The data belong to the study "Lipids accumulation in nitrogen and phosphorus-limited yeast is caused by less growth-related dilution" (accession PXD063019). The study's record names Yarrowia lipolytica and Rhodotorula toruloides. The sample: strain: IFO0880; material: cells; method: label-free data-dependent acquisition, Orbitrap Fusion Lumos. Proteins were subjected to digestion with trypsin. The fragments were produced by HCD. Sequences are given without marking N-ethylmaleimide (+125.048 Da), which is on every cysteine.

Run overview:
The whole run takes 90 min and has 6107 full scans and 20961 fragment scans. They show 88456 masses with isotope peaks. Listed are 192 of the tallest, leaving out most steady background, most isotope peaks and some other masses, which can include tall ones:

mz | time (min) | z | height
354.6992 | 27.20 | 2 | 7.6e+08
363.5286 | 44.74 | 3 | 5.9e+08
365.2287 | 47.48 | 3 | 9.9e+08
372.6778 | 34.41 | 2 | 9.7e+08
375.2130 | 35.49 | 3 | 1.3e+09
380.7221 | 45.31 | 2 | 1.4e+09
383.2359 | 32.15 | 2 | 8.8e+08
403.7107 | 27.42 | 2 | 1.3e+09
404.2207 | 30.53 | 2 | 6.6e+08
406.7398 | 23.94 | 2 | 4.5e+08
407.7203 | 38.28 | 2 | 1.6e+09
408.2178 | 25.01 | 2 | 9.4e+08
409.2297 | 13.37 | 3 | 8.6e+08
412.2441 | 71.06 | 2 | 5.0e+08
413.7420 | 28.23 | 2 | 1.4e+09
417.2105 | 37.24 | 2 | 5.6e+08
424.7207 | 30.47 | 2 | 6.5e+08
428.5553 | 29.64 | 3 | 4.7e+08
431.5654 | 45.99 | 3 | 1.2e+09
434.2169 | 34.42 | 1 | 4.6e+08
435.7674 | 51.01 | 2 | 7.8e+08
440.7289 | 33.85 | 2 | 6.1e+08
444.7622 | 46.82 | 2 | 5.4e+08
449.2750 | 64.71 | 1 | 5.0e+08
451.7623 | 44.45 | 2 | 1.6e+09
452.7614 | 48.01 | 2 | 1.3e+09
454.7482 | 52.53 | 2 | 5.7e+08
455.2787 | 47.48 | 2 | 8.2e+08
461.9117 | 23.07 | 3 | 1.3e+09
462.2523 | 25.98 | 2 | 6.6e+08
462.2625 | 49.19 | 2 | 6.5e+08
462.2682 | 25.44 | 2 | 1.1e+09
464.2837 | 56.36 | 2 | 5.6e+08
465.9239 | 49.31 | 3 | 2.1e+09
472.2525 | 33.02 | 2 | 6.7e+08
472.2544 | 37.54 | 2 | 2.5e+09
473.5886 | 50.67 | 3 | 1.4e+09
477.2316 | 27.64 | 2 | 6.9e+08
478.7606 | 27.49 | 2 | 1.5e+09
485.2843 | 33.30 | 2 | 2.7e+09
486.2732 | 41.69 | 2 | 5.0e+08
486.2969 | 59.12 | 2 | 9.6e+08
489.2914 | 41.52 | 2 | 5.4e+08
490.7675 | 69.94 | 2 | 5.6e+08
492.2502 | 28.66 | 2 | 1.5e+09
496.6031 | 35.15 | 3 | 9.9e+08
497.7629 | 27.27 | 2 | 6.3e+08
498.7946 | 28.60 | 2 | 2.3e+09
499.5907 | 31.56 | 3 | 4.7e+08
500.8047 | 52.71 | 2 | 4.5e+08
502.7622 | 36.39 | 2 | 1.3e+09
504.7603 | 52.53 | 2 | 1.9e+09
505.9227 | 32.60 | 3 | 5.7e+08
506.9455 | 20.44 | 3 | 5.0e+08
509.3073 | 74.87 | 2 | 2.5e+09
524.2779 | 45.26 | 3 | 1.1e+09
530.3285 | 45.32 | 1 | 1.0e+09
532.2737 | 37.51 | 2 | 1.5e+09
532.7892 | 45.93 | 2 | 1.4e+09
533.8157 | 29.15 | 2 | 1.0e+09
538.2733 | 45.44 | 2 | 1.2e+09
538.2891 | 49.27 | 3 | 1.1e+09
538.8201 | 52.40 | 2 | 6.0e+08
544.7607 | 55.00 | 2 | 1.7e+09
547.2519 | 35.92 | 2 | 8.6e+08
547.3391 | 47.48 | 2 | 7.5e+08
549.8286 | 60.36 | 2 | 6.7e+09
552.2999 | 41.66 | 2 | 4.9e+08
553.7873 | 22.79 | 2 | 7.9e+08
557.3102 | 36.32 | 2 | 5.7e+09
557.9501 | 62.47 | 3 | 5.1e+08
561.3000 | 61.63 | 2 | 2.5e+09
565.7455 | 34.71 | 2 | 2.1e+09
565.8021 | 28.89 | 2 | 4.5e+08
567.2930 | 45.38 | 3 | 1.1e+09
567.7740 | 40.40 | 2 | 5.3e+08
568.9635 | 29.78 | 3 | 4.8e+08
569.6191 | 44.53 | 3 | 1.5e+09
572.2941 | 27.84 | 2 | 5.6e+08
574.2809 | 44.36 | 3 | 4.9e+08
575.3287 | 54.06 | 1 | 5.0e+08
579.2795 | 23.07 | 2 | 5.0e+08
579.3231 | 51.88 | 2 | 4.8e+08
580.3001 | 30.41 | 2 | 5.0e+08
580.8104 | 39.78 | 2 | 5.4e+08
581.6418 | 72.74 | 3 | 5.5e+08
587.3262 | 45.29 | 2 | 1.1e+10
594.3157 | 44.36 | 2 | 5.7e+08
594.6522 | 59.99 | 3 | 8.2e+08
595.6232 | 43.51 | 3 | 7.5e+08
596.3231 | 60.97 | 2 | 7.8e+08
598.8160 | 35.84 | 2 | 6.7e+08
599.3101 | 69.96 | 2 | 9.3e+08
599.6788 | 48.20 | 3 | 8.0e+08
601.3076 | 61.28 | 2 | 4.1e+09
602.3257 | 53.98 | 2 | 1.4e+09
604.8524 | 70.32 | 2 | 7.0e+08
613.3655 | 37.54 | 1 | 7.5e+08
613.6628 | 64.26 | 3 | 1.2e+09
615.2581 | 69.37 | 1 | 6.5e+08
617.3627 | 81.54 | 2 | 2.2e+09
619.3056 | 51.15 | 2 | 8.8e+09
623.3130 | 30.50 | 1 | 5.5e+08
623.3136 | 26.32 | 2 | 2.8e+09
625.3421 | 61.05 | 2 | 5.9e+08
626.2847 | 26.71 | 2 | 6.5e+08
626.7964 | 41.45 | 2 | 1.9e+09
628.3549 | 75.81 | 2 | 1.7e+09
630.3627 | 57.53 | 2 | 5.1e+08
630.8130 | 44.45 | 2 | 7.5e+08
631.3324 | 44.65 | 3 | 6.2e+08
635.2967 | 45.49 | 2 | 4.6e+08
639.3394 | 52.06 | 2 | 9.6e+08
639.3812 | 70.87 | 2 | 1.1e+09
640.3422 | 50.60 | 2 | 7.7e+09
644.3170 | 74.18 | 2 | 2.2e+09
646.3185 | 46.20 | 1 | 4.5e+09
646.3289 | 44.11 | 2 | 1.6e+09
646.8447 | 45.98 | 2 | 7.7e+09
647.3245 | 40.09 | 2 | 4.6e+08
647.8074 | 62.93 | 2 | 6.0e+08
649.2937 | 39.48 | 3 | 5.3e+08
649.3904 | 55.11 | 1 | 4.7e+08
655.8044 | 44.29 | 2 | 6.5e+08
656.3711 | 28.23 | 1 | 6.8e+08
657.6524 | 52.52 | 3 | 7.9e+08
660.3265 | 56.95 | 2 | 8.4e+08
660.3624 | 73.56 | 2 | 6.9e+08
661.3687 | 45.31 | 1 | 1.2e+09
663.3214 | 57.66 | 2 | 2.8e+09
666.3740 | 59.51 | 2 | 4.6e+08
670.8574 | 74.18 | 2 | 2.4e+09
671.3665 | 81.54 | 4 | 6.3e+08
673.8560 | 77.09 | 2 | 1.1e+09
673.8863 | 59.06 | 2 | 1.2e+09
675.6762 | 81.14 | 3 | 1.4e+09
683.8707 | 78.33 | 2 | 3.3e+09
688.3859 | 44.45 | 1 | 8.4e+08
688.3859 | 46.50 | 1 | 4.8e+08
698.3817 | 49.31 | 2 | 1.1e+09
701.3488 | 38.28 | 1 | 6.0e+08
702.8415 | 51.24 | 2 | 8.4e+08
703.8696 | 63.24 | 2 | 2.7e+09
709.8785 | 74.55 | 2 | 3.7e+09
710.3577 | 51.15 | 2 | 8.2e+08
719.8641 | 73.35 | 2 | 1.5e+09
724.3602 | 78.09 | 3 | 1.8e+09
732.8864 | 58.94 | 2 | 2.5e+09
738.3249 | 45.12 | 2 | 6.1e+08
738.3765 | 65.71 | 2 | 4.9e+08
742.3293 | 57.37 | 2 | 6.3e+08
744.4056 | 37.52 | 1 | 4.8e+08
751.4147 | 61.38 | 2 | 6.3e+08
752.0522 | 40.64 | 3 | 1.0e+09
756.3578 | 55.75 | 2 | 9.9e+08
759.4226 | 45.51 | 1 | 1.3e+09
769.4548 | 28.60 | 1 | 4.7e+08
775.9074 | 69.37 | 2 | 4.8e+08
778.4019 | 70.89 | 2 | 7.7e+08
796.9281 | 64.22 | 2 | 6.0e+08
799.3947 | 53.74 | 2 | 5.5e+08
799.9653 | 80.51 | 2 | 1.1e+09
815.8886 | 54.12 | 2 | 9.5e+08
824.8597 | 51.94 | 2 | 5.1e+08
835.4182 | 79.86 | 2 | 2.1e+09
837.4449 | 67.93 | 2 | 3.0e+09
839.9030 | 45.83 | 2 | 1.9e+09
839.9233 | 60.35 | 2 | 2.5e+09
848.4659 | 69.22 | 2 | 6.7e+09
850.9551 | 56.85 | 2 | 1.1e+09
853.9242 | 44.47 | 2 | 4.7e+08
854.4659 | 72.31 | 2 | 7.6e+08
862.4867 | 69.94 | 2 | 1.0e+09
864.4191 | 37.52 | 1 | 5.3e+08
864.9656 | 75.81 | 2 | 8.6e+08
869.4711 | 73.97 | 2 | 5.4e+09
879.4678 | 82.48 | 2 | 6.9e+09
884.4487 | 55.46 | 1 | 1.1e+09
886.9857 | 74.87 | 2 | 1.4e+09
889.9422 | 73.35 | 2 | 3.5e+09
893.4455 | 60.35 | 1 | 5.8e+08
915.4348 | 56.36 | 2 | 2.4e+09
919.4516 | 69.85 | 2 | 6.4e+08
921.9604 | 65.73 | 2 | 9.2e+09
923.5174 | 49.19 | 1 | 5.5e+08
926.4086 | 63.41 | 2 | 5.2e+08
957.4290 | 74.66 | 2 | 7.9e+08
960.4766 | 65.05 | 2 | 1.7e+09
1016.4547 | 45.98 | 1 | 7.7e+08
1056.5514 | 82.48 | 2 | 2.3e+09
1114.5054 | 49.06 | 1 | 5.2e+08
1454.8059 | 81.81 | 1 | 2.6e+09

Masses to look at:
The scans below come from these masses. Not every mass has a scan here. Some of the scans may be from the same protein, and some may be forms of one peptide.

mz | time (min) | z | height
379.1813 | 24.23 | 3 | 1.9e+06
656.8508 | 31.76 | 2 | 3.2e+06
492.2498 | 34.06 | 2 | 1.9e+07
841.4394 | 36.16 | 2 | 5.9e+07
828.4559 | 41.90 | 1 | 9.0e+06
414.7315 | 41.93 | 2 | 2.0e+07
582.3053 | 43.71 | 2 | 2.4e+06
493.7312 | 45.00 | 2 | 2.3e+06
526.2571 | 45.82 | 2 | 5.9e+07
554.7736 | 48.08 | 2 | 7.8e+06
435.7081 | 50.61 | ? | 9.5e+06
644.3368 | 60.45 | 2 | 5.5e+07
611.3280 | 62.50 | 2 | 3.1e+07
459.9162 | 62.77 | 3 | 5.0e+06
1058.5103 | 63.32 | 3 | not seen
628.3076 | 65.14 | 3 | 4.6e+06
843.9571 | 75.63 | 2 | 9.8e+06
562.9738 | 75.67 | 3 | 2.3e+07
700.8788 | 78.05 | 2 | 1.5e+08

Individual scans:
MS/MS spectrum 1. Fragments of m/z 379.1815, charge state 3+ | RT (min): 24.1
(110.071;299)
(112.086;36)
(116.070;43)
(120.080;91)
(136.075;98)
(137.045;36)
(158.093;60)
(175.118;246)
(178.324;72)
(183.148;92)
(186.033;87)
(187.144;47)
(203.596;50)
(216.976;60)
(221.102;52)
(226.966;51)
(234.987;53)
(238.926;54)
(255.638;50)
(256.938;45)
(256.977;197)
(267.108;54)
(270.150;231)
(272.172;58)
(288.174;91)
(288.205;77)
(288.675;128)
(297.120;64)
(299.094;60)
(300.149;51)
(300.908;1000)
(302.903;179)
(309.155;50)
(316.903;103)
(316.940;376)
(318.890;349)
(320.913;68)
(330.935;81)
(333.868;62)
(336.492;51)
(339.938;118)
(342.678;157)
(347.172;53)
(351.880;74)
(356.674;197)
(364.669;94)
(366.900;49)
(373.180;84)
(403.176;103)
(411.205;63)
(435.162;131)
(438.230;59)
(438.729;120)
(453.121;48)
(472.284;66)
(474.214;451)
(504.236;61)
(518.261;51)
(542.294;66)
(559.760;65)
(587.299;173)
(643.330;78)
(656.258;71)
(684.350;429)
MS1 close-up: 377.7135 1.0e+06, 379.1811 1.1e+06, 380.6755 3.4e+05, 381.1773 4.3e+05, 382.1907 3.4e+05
Potential peptides:
- QGEHPIACR (confidence 0.99)
Protein: BY PROTMAP: gi|472581323|gb|EMS19067.1| Set and Cytidine deaminase-like domain containing protein [Rhodosporidium toruloides NP11] gi|647399877|emb|CDR44858.1| RHTO0S10e01926g1_1 [Rhodosporidium to... (FGENESH: predicted gene_6.320, A0A0K3CG34)
Annotation: y(1) = 175.118, y(2) = 403.176, y(3) = 474.214, y(4) = 587.299, y(5) = 684.350, y(5)(2+) = 342.678, y(6)(2+) = 411.205, y(8)(2+) = 504.236, b(3)-H2O = 297.120, b(4)-NH3 = 435.162, a(2) = 158.093, precursor-H2O(3+) = 373.180, imm. H = 110.071, imm. R-NH3 = 112.086

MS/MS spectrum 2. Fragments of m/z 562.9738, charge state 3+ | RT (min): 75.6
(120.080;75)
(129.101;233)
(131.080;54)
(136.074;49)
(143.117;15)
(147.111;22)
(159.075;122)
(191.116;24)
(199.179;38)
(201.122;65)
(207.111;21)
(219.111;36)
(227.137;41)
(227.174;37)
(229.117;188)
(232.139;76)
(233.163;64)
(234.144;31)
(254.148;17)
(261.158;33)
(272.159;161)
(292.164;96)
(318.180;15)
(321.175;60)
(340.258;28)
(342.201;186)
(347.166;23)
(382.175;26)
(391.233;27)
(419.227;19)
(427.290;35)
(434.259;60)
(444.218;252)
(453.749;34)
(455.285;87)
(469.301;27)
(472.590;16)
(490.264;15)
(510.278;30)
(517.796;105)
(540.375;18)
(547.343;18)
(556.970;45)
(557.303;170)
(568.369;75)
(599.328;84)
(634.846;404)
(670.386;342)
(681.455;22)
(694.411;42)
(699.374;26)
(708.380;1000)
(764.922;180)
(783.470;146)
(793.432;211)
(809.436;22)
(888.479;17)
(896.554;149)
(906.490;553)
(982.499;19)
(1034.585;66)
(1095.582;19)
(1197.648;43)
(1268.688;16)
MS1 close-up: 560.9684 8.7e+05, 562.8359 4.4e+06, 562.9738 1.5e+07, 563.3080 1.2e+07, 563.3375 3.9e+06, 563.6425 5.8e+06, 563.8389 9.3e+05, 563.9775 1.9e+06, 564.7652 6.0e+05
Potential peptides:
- TGLFAYKPDFILSSK (confidence 0.99)
Protein: choline-phosphate cytidylyltransferase (Rt10032_c22g6550, A0A511KQA7)
Annotation: y(1) = 147.111, y(2) = 234.144, y(3) = 321.175, y(4) = 434.259, y(5) = 547.343, y(6) = 694.411, y(7) = 809.436, y(8) = 906.490, y(8)(2+) = 453.749, y(9) = 1034.585, y(9)(2+) = 517.796, y(10) = 1197.648, y(10)(2+) = 599.328, y(11) = 1268.688, y(11)(2+) = 634.846, y(12)(2+) = 708.380, y(12)(3+) = 472.590, y(13)(2+) = 764.922, y(14)(2+) = 793.432, b(2) = 159.075, b(3) = 272.159, b(4) = 419.227, b(5) = 490.264, y(1)-H2O = 129.101, y(8)-H2O = 888.479, y(12)-H2O(2+) = 699.374, b(3)-H2O = 254.148, a(2) = 131.080, a(4) = 391.233, precursor-H2O(3+) = 556.970, precursor-NH3(3+) = 557.303, internal-FA-CO = 191.116, internal-IL-CO = 199.179, internal-LS = 201.122, internal-FA = 219.111, internal-IL = 227.174, internal-LF-CO = 233.163, internal-LF = 261.158, internal-YK = 292.164, internal-GLF = 318.180, internal-FAY = 382.175, imm. F = 120.080, imm. Y = 136.074
Likely interfering peptide: VELILIPDGR [z=2] - b(2) = 229.117, y(2) = 232.139, b(3) = 342.201, y(3) = 347.166, y(4) = 444.218, b(4) = 455.285, b(5) = 568.369, y(6) = 670.386, b(6) = 681.455, y(7) = 783.470, y(8) = 896.554

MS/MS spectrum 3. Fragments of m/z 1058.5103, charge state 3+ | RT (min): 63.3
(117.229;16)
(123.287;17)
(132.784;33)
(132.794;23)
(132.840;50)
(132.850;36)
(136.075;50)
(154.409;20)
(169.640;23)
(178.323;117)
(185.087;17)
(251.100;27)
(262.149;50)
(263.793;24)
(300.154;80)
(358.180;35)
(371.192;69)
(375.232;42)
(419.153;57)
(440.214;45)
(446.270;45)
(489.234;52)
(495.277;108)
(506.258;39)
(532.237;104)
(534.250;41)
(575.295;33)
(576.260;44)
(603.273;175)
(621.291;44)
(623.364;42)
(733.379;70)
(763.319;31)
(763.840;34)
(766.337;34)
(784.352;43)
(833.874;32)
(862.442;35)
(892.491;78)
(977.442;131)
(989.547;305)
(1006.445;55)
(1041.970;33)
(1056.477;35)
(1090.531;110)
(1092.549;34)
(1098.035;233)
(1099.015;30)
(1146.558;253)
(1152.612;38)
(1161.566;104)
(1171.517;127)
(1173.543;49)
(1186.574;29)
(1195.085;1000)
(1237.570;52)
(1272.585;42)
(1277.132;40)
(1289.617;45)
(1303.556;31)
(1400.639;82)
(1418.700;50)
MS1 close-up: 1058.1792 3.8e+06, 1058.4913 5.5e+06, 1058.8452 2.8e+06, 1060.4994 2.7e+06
Potential peptides:
- ADLAYSYPPPPSGDSSSGSLAYPPATPHLTR at M+1 (confidence 0.90)
Protein: BY PROTMAP: gi|472581323|gb|EMS19067.1| Set and Cytidine deaminase-like domain containing protein [Rhodosporidium toruloides NP11] gi|647399877|emb|CDR44858.1| RHTO0S10e01926g1_1 [Rhodosporidium to... (FGENESH: predicted gene_6.320, A0A0K3CG34)
Annotation: y(5) = 623.364, y(8) = 892.491, y(9) = 989.547, y(9)(2+) = 495.277, y(10) = 1152.612, y(22)(2+) = 1098.035, y(23)(2+) = 1146.558, y(24)(2+) = 1195.085, b(3) = 300.154, b(4) = 371.192, b(5) = 534.250, b(6) = 621.291, b(7) = 784.352, y(17)-H2O(2+) = 862.442, y(24)-NH3(2+) = 1186.574, b(6)-H2O = 603.273, b(7)-H2O = 766.337, a(5) = 506.258, internal-YS = 251.100, imm. Y = 136.075

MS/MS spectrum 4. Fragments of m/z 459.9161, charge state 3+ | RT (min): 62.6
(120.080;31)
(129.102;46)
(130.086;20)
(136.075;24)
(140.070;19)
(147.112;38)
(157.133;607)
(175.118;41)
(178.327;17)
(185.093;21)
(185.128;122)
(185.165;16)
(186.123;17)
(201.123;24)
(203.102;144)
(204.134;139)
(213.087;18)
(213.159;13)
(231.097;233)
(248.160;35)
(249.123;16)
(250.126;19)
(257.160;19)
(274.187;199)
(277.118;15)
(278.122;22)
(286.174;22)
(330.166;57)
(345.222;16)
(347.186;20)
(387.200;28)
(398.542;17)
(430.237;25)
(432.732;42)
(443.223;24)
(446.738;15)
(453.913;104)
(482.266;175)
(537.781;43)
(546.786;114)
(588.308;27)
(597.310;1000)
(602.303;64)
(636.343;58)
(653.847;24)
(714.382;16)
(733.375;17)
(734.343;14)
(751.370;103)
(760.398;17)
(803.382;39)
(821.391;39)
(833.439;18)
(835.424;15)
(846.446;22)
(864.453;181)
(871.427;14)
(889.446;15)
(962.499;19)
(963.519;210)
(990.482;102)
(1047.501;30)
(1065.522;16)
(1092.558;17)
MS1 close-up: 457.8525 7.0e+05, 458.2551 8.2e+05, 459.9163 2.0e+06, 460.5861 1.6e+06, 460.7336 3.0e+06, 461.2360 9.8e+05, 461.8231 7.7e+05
Potential peptides:
- AITEVLDRFEGK (confidence 0.99)
Protein: DNA ligase (FGENESH: predicted gene_15.148, A0A0K3CUP6)
Annotation: y(1) = 147.112, y(2) = 204.134, y(5) = 636.343, y(6) = 751.370, y(7) = 864.453, y(7)(2+) = 432.732, y(8) = 963.519, y(8)(2+) = 482.266, y(9) = 1092.558, y(9)(2+) = 546.786, y(10)(2+) = 597.310, y(10)(3+) = 398.542, y(11)(2+) = 653.847, b(2) = 185.128, b(3) = 286.174, y(1)-H2O = 129.102, y(1)-NH3 = 130.086, y(2)-H2O = 186.123, y(6)-NH3 = 734.343, y(7)-H2O = 846.446, y(9)-H2O(2+) = 537.781, y(10)-H2O(2+) = 588.308, a(2) = 157.133, precursor-H2O(3+) = 453.913, internal-VL-CO = 185.165, internal-TE-CO = 203.102, internal-TE-H2O = 213.087, internal-VL = 213.159, internal-TE = 231.097, internal-FE-CO = 249.123, internal-FE = 277.118, internal-TEV = 330.166, imm. F = 120.080

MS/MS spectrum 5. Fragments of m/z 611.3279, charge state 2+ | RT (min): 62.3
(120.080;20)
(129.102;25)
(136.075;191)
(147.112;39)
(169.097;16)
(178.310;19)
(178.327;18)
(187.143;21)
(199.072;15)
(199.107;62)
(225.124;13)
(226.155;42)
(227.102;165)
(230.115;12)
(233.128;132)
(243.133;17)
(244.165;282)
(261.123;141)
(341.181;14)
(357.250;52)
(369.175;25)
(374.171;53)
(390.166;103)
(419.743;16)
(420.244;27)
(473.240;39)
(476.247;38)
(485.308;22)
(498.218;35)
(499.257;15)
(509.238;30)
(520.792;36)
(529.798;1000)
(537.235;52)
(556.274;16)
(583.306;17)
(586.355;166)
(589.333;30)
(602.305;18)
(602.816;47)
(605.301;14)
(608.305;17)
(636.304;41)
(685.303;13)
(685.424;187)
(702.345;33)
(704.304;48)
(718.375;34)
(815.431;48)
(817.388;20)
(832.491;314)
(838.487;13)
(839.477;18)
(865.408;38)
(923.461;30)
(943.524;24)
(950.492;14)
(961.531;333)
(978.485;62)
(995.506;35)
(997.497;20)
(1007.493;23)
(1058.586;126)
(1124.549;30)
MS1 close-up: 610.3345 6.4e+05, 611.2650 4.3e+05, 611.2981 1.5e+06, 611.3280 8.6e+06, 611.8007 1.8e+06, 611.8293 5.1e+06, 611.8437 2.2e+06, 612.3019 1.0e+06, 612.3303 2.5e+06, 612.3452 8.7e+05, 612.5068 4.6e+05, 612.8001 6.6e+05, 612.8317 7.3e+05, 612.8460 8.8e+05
Potential peptides:
- YPEFVTQLPK (confidence 0.99)
Protein: DNA ligase (FGENESH: predicted gene_15.148, A0A0K3CUP6)
Annotation: y(1) = 147.112, y(2) = 244.165, y(3) = 357.250, y(4) = 485.308, y(5) = 586.355, y(6) = 685.424, y(7) = 832.491, y(8) = 961.531, y(9) = 1058.586, y(9)(2+) = 529.798, b(2) = 261.123, b(3) = 390.166, b(4) = 537.235, b(5) = 636.304, b(7) = 865.408, b(8) = 978.485, y(1)-H2O = 129.102, y(2)-H2O = 226.155, y(8)-H2O = 943.524, y(9)-H2O(2+) = 520.792, a(2) = 233.128, a(4) = 509.238, a(5) = 608.305, a(8) = 950.492, precursor-NH3(2+) = 602.816, internal-PE-CO = 199.107, internal-PE = 227.102, internal-TQ = 230.115, internal-PEF = 374.171, internal-PEFV = 473.240, internal-FVTQ = 476.247, internal-PEFVTQ = 702.345, imm. F = 120.080, imm. Y = 136.075

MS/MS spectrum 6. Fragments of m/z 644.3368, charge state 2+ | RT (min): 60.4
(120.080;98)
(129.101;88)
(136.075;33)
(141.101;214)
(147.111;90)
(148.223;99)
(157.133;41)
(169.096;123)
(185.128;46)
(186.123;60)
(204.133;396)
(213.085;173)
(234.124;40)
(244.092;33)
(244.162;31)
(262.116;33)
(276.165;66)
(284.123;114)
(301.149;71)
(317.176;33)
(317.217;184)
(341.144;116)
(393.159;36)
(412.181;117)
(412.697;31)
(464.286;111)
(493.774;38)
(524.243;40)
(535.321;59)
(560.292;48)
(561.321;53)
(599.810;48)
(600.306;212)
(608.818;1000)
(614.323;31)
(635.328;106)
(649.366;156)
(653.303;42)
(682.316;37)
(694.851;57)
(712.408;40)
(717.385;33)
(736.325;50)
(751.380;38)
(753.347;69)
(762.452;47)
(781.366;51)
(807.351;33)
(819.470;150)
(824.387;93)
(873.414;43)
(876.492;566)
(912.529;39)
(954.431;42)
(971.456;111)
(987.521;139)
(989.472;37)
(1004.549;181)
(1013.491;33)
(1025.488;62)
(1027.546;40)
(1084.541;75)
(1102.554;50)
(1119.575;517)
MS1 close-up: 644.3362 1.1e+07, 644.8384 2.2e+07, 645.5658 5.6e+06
Potential peptides:
- APDQGGLNAFLGK (confidence 0.99)
Protein: DNA ligase (FGENESH: predicted gene_15.148, A0A0K3CUP6)
Annotation: y(1) = 147.111, y(2) = 204.133, y(3) = 317.217, y(4) = 464.286, y(5) = 535.321, y(6) = 649.366, y(7) = 762.452, y(8) = 819.470, y(9) = 876.492, y(10) = 1004.549, y(11) = 1119.575, y(11)(2+) = 560.292, y(12)(2+) = 608.818, b(2) = 169.096, b(3) = 284.123, b(4) = 412.181, b(8) = 753.347, b(9) = 824.387, b(10) = 971.456, b(11) = 1084.541, y(1)-H2O = 129.101, y(2)-H2O = 186.123, y(10)-NH3 = 987.521, y(11)-NH3 = 1102.554, y(12)-H2O(2+) = 599.810, y(12)-NH3(2+) = 600.306, b(8)-NH3 = 736.325, b(9)-NH3 = 807.351, b(10)-NH3 = 954.431, a(2) = 141.101, precursor-H2O(2+) = 635.328, internal-PD = 213.085, internal-DQ = 244.092, internal-PDQ = 341.144, imm. F = 120.080

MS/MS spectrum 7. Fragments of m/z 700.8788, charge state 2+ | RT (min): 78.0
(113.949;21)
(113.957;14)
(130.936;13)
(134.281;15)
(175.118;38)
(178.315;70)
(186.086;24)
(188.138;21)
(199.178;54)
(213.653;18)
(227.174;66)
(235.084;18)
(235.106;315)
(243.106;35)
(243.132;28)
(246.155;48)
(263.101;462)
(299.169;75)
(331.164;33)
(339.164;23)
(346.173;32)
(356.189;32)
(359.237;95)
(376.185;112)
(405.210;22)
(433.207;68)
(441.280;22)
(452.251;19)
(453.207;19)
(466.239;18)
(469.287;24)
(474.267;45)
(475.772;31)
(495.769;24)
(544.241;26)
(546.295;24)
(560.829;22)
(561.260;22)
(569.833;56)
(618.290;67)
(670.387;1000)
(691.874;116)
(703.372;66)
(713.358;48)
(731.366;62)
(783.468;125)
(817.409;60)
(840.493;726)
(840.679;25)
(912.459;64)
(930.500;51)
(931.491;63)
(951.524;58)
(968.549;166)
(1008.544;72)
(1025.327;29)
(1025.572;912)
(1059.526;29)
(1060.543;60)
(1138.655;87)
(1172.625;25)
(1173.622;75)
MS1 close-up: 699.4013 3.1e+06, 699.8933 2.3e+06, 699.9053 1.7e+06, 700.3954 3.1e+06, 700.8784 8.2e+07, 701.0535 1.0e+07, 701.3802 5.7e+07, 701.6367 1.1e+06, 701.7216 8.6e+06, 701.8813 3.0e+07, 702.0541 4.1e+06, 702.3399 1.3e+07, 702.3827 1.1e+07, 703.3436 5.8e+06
Potential peptides:
- DFIGQGLPVDIAR (confidence 0.99)
Protein: Large ribosomal subunit protein mL43 (RHTO0S_02e02300g, A0A061AG12)
Annotation: y(1) = 175.118, y(2) = 246.155, y(3) = 359.237, y(4) = 474.267, y(6) = 670.387, y(7) = 783.468, y(8) = 840.493, y(9) = 968.549, y(10) = 1025.572, y(11) = 1138.655, y(11)(2+) = 569.833, b(2) = 263.101, b(3) = 376.185, b(4) = 433.207, b(5) = 561.260, b(6) = 618.290, b(7) = 731.366, y(9)-NH3 = 951.524, y(9)-H2O(2+) = 475.772, y(10)-NH3 = 1008.544, y(11)-H2O(2+) = 560.829, b(5)-NH3 = 544.241, b(7)-H2O = 713.358, a(2) = 235.106, a(4) = 405.210, a(7) = 703.372, precursor-H2O(2+) = 691.874, internal-GQ = 186.086, internal-GQG = 243.106, internal-IGQ = 299.169, internal-IGQG = 356.189

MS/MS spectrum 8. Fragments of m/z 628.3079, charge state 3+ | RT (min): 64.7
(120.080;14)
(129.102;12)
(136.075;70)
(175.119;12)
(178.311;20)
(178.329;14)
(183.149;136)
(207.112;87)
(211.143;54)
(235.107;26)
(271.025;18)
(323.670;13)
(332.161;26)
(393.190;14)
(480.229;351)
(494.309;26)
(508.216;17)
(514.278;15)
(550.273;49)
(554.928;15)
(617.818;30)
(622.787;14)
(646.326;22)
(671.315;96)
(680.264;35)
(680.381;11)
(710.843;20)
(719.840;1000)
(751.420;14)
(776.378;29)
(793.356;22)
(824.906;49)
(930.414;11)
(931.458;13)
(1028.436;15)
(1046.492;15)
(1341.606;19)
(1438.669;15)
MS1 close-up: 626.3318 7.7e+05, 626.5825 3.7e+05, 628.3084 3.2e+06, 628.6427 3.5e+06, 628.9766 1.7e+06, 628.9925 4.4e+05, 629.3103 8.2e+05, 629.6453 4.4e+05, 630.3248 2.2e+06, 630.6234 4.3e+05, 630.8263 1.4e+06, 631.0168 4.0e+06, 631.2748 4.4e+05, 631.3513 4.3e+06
Potential peptides:
- AYPIPPNLSHIGDDMSR (confidence 0.99)
Protein: DNA-directed RNA polymerase (FGENESH: predicted gene_13.228, A0A0K3CPA8)
Annotation: y(1) = 175.119, y(3) = 393.190, y(4) = 508.216, y(6) = 680.264, y(7) = 793.356, y(8) = 930.414, y(11)(2+) = 622.787, y(12) = 1341.606, y(12)(2+) = 671.315, y(13) = 1438.669, y(13)(2+) = 719.840, y(14)(2+) = 776.378, y(15)(2+) = 824.906, y(15)(3+) = 550.273, b(2) = 235.107, b(3) = 332.161, y(13)-H2O(2+) = 710.843, a(2) = 207.112, internal-PI-CO = 183.149, internal-PI = 211.143, internal-PPNLSH = 646.326, imm. Y = 136.075

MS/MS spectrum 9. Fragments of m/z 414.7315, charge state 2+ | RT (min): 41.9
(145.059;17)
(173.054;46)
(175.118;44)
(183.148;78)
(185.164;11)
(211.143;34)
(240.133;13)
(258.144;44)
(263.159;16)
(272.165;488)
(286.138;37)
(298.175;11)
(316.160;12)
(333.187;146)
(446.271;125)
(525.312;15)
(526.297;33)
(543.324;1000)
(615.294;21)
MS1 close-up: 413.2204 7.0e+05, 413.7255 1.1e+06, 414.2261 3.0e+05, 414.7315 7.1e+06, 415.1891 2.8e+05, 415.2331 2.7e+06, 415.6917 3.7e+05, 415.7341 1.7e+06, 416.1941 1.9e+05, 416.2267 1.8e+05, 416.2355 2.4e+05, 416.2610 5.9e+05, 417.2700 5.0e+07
Potential peptides:
- DGLPLSAR (confidence 0.99)
Protein: DNA-directed RNA polymerase (FGENESH: predicted gene_13.228, A0A0K3CPA8)
Annotation: y(1) = 175.118, y(3) = 333.187, y(4) = 446.271, y(5) = 543.324, y(5)(2+) = 272.165, b(2) = 173.054, b(3) = 286.138, y(3)-NH3 = 316.160, y(5)-H2O = 525.312, y(5)-NH3 = 526.297, y(5)-H2O(2+) = 263.159, a(2) = 145.059, a(3) = 258.144, internal-LP-CO = 183.148, internal-LP = 211.143, internal-PLS = 298.175

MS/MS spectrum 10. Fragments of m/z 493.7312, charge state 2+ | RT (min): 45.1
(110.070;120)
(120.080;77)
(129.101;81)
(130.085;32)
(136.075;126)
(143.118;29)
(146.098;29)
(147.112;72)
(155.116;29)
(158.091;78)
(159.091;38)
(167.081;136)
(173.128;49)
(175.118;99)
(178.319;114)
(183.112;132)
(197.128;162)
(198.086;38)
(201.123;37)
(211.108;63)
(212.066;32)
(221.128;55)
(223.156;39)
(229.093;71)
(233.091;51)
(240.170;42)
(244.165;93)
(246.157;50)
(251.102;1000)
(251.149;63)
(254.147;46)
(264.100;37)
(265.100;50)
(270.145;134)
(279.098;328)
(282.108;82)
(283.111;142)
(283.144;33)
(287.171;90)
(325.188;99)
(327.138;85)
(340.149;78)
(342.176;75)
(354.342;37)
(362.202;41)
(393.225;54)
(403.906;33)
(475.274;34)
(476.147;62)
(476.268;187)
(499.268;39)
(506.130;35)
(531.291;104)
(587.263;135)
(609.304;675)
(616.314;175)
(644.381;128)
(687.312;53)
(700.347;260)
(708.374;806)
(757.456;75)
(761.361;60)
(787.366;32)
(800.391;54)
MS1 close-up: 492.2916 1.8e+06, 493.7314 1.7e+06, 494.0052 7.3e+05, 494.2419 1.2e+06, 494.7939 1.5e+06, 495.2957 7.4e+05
Potential peptides:
- DYVDTFAR (confidence 0.70)
Protein: RHTO0S04e06128g1_1 (RHTO0S_04e06128g, A0A061APT5), if the peptide is right
Annotation: y(1) = 175.118, y(2) = 246.157, y(3) = 393.225, y(5) = 609.304, y(6) = 708.374, b(2) = 279.098, y(1)-NH3 = 158.091, y(4)-H2O = 476.268, a(2) = 251.102, imm. F = 120.080, imm. Y = 136.075

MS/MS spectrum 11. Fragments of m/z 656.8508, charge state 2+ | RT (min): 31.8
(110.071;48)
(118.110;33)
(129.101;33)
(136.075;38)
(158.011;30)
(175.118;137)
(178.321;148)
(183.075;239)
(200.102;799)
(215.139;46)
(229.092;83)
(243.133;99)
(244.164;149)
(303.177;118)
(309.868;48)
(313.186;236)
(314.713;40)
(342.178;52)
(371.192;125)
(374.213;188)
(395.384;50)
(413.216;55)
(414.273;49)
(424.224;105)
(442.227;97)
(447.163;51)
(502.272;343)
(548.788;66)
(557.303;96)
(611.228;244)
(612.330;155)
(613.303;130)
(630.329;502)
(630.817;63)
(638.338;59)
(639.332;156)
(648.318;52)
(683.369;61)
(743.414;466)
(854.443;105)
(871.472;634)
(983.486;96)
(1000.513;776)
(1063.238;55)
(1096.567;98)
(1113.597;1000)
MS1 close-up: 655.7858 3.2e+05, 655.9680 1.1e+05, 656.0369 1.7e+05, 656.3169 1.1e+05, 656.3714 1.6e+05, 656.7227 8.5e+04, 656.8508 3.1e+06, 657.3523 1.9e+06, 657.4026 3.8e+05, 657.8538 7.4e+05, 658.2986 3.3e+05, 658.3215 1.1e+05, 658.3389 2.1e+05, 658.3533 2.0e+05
Potential peptides:
- AQLEQLQQAQR (confidence 0.99)
Protein: 1-phosphatidylinositol-3-phosphate 5-kinase (FGENESH: predicted gene_5.344, A0A0K3CDF7)
Annotation: y(1) = 175.118, y(2) = 303.177, y(3) = 374.213, y(4) = 502.272, y(5) = 630.329, y(6) = 743.414, y(7) = 871.472, y(8) = 1000.513, y(9) = 1113.597, y(9)(2+) = 557.303, b(2) = 200.102, b(3) = 313.186, b(4) = 442.227, b(6) = 683.369, y(5)-NH3 = 613.303, y(7)-NH3 = 854.443, y(8)-NH3 = 983.486, y(9)-NH3 = 1096.567, y(9)-NH3(2+) = 548.788, y(10)-H2O(2+) = 612.330, b(2)-NH3 = 183.075, internal-LE-CO = 215.139, internal-LE = 243.133, internal-QLE = 371.192

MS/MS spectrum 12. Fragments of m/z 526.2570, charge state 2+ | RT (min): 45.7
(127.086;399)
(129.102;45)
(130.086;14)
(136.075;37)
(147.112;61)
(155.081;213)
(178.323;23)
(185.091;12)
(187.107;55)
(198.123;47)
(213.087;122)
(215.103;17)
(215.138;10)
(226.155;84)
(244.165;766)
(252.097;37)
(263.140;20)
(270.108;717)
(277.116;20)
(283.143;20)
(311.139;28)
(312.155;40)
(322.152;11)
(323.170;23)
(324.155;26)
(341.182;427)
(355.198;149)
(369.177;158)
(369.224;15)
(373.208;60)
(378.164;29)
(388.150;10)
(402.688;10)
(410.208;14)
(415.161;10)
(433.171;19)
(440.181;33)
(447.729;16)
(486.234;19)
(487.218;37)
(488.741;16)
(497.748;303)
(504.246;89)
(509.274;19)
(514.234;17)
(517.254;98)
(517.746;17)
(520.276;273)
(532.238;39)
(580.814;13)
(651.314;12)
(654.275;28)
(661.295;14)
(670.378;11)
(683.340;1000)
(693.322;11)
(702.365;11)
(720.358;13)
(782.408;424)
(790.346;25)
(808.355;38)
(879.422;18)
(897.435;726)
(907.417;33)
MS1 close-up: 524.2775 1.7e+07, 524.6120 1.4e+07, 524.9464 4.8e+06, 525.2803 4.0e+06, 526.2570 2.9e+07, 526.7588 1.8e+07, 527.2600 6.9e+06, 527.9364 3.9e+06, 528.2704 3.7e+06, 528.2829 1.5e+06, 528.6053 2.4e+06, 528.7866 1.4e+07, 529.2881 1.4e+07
Potential peptides:
- GPDVYFEPK (confidence 0.99)
Protein: DNA ligase (FGENESH: predicted gene_15.148, A0A0K3CUP6)
Annotation: y(1) = 147.112, y(2) = 244.165, y(3) = 373.208, y(4) = 520.276, y(5) = 683.340, y(6) = 782.408, y(7) = 897.435, y(8)(2+) = 497.748, b(2) = 155.081, b(3) = 270.108, b(4) = 369.177, b(5) = 532.238, b(7) = 808.355, y(1)-H2O = 129.102, y(1)-NH3 = 130.086, y(2)-H2O = 226.155, y(3)-H2O = 355.198, y(7)-H2O = 879.422, y(8)-H2O(2+) = 488.741, b(3)-H2O = 252.097, b(5)-H2O = 514.234, b(6)-H2O = 661.295, b(7)-H2O = 790.346, a(2) = 127.086, a(4) = 341.182, a(5) = 504.246, precursor-H2O(2+) = 517.254, precursor-NH3(2+) = 517.746, internal-PD-CO = 185.091, internal-DV-CO = 187.107, internal-PD = 213.087, internal-DV = 215.103, internal-VY = 263.140, internal-FE = 277.116, internal-YF-CO = 283.143, internal-YF = 311.139, internal-PDV = 312.155, internal-DVY = 378.164, internal-VYF = 410.208, internal-YFE = 440.181, imm. Y = 136.075

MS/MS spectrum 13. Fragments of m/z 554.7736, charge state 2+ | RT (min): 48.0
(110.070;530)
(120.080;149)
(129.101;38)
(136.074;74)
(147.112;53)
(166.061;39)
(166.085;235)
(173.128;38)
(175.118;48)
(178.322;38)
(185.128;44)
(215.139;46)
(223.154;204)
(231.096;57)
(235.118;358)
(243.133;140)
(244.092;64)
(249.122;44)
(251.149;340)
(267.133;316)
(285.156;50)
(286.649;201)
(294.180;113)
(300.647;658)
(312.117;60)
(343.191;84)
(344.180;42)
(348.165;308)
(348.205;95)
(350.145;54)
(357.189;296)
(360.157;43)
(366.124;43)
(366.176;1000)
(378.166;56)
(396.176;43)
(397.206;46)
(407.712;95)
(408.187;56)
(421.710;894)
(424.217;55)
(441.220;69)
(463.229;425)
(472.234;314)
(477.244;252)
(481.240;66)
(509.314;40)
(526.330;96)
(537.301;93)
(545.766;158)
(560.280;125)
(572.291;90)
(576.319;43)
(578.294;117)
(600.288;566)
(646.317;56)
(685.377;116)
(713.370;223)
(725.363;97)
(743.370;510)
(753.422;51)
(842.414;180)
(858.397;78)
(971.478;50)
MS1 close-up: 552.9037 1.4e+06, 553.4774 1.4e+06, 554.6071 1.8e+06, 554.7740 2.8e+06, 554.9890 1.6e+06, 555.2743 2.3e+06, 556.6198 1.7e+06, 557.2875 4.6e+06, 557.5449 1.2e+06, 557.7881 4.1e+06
Potential peptides:
- HLDPHIETF (confidence 0.99)
Protein: DNA polymerase (Rt10032_c01g0450, A0A511K7V3)
Annotation: y(1) = 166.085, y(2) = 267.133, y(3) = 396.176, y(5) = 646.317, y(6) = 743.370, y(7) = 858.397, y(8) = 971.478, b(2) = 251.149, b(3) = 366.176, b(4) = 463.229, b(5) = 600.288, b(5)(2+) = 300.647, b(6) = 713.370, b(6)(2+) = 357.189, b(7) = 842.414, b(7)(2+) = 421.710, b(8)(2+) = 472.234, y(2)-H2O = 249.122, y(3)-H2O = 378.166, y(6)-H2O = 725.363, b(3)-H2O = 348.165, a(2) = 223.154, a(5) = 572.291, a(6) = 685.377, precursor-H2O(2+) = 545.766, internal-IE-CO = 215.139, internal-ET = 231.096, internal-PH = 235.118, internal-IE = 243.133, internal-IET = 344.180, internal-PHI = 348.205, internal-DPH = 350.145, internal-PHIE = 477.244, internal-HIET = 481.240, internal-PHIET = 578.294, imm. H = 110.070, imm. F = 120.080

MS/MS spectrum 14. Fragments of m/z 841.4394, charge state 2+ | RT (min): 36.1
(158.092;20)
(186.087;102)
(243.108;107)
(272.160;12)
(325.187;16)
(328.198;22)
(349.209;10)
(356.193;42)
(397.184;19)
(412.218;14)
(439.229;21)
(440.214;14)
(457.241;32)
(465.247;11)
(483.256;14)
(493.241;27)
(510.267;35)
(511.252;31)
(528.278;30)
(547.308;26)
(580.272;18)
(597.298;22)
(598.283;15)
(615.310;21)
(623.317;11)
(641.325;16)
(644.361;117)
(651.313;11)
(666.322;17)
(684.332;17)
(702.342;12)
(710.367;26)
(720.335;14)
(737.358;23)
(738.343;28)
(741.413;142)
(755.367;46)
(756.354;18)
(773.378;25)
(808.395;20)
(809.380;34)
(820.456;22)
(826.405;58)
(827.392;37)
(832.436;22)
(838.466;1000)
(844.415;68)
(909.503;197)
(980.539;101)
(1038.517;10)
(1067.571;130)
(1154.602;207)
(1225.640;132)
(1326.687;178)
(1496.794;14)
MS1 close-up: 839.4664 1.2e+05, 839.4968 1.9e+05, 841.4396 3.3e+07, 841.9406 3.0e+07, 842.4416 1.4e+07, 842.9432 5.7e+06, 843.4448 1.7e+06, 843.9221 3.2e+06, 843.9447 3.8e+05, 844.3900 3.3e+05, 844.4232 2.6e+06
Potential peptides:
- NAGLTASSAAPPPPTTTK (confidence 0.99)
Protein: choline-phosphate cytidylyltransferase (Rt10032_c22g6550, A0A511KQA7)
Annotation: y(3) = 349.209, y(5) = 547.308, y(6) = 644.361, y(7) = 741.413, y(8) = 838.466, y(9) = 909.503, y(10) = 980.539, y(11) = 1067.571, y(12) = 1154.602, y(13) = 1225.640, y(14) = 1326.687, y(16) = 1496.794, b(2) = 186.087, b(3) = 243.108, b(4) = 356.193, b(5) = 457.241, b(6) = 528.278, b(7) = 615.310, b(8) = 702.342, b(9) = 773.378, b(10) = 844.415, b(12) = 1038.517, y(8)-H2O = 820.456, b(5)-H2O = 439.229, b(5)-NH3 = 440.214, b(6)-H2O = 510.267, b(6)-NH3 = 511.252, b(7)-H2O = 597.298, b(7)-NH3 = 598.283, b(8)-H2O = 684.332, b(9)-H2O = 755.367, b(9)-NH3 = 756.354, b(10)-H2O = 826.405, b(10)-NH3 = 827.392, a(2) = 158.092, a(4) = 328.198, precursor-H2O(2+) = 832.436, internal-GLT = 272.160

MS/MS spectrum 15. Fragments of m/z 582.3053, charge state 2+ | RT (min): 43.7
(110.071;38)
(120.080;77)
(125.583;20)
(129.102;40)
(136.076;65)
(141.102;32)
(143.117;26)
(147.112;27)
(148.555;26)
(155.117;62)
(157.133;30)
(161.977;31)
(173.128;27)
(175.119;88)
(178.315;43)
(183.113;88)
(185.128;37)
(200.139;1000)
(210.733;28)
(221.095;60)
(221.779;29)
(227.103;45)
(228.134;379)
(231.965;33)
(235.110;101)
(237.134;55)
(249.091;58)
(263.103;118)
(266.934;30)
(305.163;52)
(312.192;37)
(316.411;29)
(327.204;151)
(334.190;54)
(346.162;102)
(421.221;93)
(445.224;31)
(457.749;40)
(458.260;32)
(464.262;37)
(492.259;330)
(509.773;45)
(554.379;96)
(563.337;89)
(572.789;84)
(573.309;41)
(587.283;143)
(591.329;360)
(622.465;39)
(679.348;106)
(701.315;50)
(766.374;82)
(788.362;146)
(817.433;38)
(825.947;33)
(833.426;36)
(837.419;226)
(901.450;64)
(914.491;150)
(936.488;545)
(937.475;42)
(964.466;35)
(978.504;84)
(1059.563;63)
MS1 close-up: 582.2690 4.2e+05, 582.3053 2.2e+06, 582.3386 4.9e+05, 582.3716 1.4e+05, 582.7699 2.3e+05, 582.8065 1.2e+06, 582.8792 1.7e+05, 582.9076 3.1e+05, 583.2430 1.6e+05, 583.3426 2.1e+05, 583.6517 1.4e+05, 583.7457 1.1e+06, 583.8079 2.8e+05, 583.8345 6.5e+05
Potential peptides:
- NIVASPHVPET (confidence 0.99)
Protein: Large ribosomal subunit protein mL59 domain-containing protein (FGENESH: predicted gene_1.215, A0A0K3C462)
Annotation: y(3) = 346.162, y(4) = 445.224, y(6) = 679.348, y(7) = 766.374, y(8) = 837.419, y(9) = 936.488, b(2) = 228.134, b(3) = 327.204, b(9)(2+) = 458.260, a(2) = 200.139, precursor-H2O(2+) = 573.309, internal-PE = 227.103, internal-HV = 237.134, internal-PHV = 334.190, internal-SPHV = 421.221, imm. H = 110.071

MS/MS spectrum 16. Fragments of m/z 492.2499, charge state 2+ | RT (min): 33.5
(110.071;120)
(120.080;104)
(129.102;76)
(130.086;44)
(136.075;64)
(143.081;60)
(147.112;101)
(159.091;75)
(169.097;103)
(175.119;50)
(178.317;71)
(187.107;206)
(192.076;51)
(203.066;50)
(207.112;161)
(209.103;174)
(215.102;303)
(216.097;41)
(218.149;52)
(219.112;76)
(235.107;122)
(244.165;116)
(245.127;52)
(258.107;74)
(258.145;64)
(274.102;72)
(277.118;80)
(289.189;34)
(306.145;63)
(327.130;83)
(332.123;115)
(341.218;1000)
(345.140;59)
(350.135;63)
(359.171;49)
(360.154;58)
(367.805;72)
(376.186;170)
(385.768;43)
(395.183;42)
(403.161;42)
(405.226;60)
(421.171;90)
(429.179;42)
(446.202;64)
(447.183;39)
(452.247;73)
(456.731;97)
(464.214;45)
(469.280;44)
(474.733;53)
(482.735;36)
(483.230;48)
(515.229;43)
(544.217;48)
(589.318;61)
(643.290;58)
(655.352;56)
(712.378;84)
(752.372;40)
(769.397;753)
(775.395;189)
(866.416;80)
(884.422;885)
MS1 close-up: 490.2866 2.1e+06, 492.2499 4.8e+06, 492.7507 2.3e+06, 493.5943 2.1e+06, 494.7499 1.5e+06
Potential peptides:
- VN[+0.9840]GGWQPPK (confidence 0.99)
Protein: Large ribosomal subunit protein mL59 domain-containing protein (FGENESH: predicted gene_1.215, A0A0K3C462)
Annotation: y(1) = 147.112, y(2) = 244.165, y(3) = 341.218, y(4) = 469.280, y(5) = 655.352, y(6) = 712.378, y(7) = 769.397, y(8) = 884.422, b(2) = 215.102, b(5) = 515.229, b(6) = 643.290, y(1)-H2O = 129.102, y(1)-NH3 = 130.086, y(4)-NH3 = 452.247, y(7)-NH3 = 752.372, a(2) = 187.107, imm. W = 159.091

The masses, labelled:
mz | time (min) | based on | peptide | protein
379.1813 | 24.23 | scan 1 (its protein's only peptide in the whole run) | QGEHPIACR | BY PROTMAP: gi|472581323|gb|EMS19067.1| Set and Cytidine deaminase-like domain containing protein [Rhodosporidium toruloides NP11] gi|647399877|emb|CDR44858.1| RHTO0S10e01926g1_1 [Rhodosporidium to... (A0A0K3CG34) (rests on one peptide)
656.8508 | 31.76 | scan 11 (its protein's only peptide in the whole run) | AQLEQLQQAQR | 1-phosphatidylinositol-3-phosphate 5-kinase (A0A0K3CDF7) (rests on one peptide)
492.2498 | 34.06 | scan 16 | VN[+0.9840]GGWQPPK | Large ribosomal subunit protein mL59 domain-containing protein (A0A0K3C462)
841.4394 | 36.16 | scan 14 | NAGLTASSAAPPPPTTTK | choline-phosphate cytidylyltransferase (A0A511KQA7)
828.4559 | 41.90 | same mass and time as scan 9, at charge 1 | DGLPLSAR | DNA-directed RNA polymerase (A0A0K3CPA8)
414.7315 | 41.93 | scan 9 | DGLPLSAR | DNA-directed RNA polymerase (A0A0K3CPA8)
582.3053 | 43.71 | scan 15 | NIVASPHVPET | Large ribosomal subunit protein mL59 domain-containing protein (A0A0K3C462)
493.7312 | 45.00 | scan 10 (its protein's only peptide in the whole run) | DYVDTFAR (uncertain) | RHTO0S04e06128g1_1 (A0A061APT5), if the peptide is right (rests on one peptide)
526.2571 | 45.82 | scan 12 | GPDVYFEPK | DNA ligase (A0A0K3CUP6)
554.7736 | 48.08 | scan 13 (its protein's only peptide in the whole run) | HLDPHIETF | DNA polymerase (A0A511K7V3) (rests on one peptide)
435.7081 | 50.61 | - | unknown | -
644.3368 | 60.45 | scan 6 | APDQGGLNAFLGK | DNA ligase (A0A0K3CUP6)
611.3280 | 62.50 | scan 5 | YPEFVTQLPK | DNA ligase (A0A0K3CUP6)
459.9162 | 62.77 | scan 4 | AITEVLDRFEGK | DNA ligase (A0A0K3CUP6)
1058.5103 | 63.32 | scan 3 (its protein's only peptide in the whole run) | ADLAYSYPPPPSGDSSSGSLAYPPATPHLTR at M+1 | BY PROTMAP: gi|472581323|gb|EMS19067.1| Set and Cytidine deaminase-like domain containing protein [Rhodosporidium toruloides NP11] gi|647399877|emb|CDR44858.1| RHTO0S10e01926g1_1 [Rhodosporidium to... (A0A0K3CG34) (rests on one peptide)
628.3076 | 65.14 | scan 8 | AYPIPPNLSHIGDDMSR | DNA-directed RNA polymerase (A0A0K3CPA8)
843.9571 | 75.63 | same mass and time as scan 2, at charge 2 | TGLFAYKPDFILSSK | choline-phosphate cytidylyltransferase (A0A511KQA7)
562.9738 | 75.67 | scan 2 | TGLFAYKPDFILSSK | choline-phosphate cytidylyltransferase (A0A511KQA7)
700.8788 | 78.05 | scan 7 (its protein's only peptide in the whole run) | DFIGQGLPVDIAR | Large ribosomal subunit protein mL43 (A0A061AG12) (rests on one peptide)

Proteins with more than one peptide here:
- Scans 1 and 3: 2 peptides of BY PROTMAP: gi|472581323|gb|EMS19067.1| Set and Cytidine deaminase-like domain containing protein [Rhodosporidium toruloides NP11] gi|647399877|emb|CDR44858.1| RHTO0S10e01926g1_1 [Rhodosporidium to... (FGENESH: predicted gene_6.320, A0A0K3CG34). These scans cover residues 120-150 and 554-562 of its 712 residues.
- Scans 2 and 14: 2 peptides of choline-phosphate cytidylyltransferase (Rt10032_c22g6550, A0A511KQA7). These scans cover residues 69-83 and 182-199 of its 528 residues.
- Scans 4, 5, 6 and 12: 4 peptides of DNA ligase (FGENESH: predicted gene_15.148, A0A0K3CUP6). These scans cover residues 12-24, 501-512, 549-558 and 783-791 of its 872 residues.
- Scans 8 and 9: 2 peptides of DNA-directed RNA polymerase (FGENESH: predicted gene_13.228, A0A0K3CPA8). These scans cover residues 353-360 and 790-806 of its 1343 residues.
- Scans 15 and 16: 2 peptides of Large ribosomal subunit protein mL59 domain-containing protein (FGENESH: predicted gene_1.215, A0A0K3C462). These scans cover residues 53-61 and 104-114 of its 183 residues.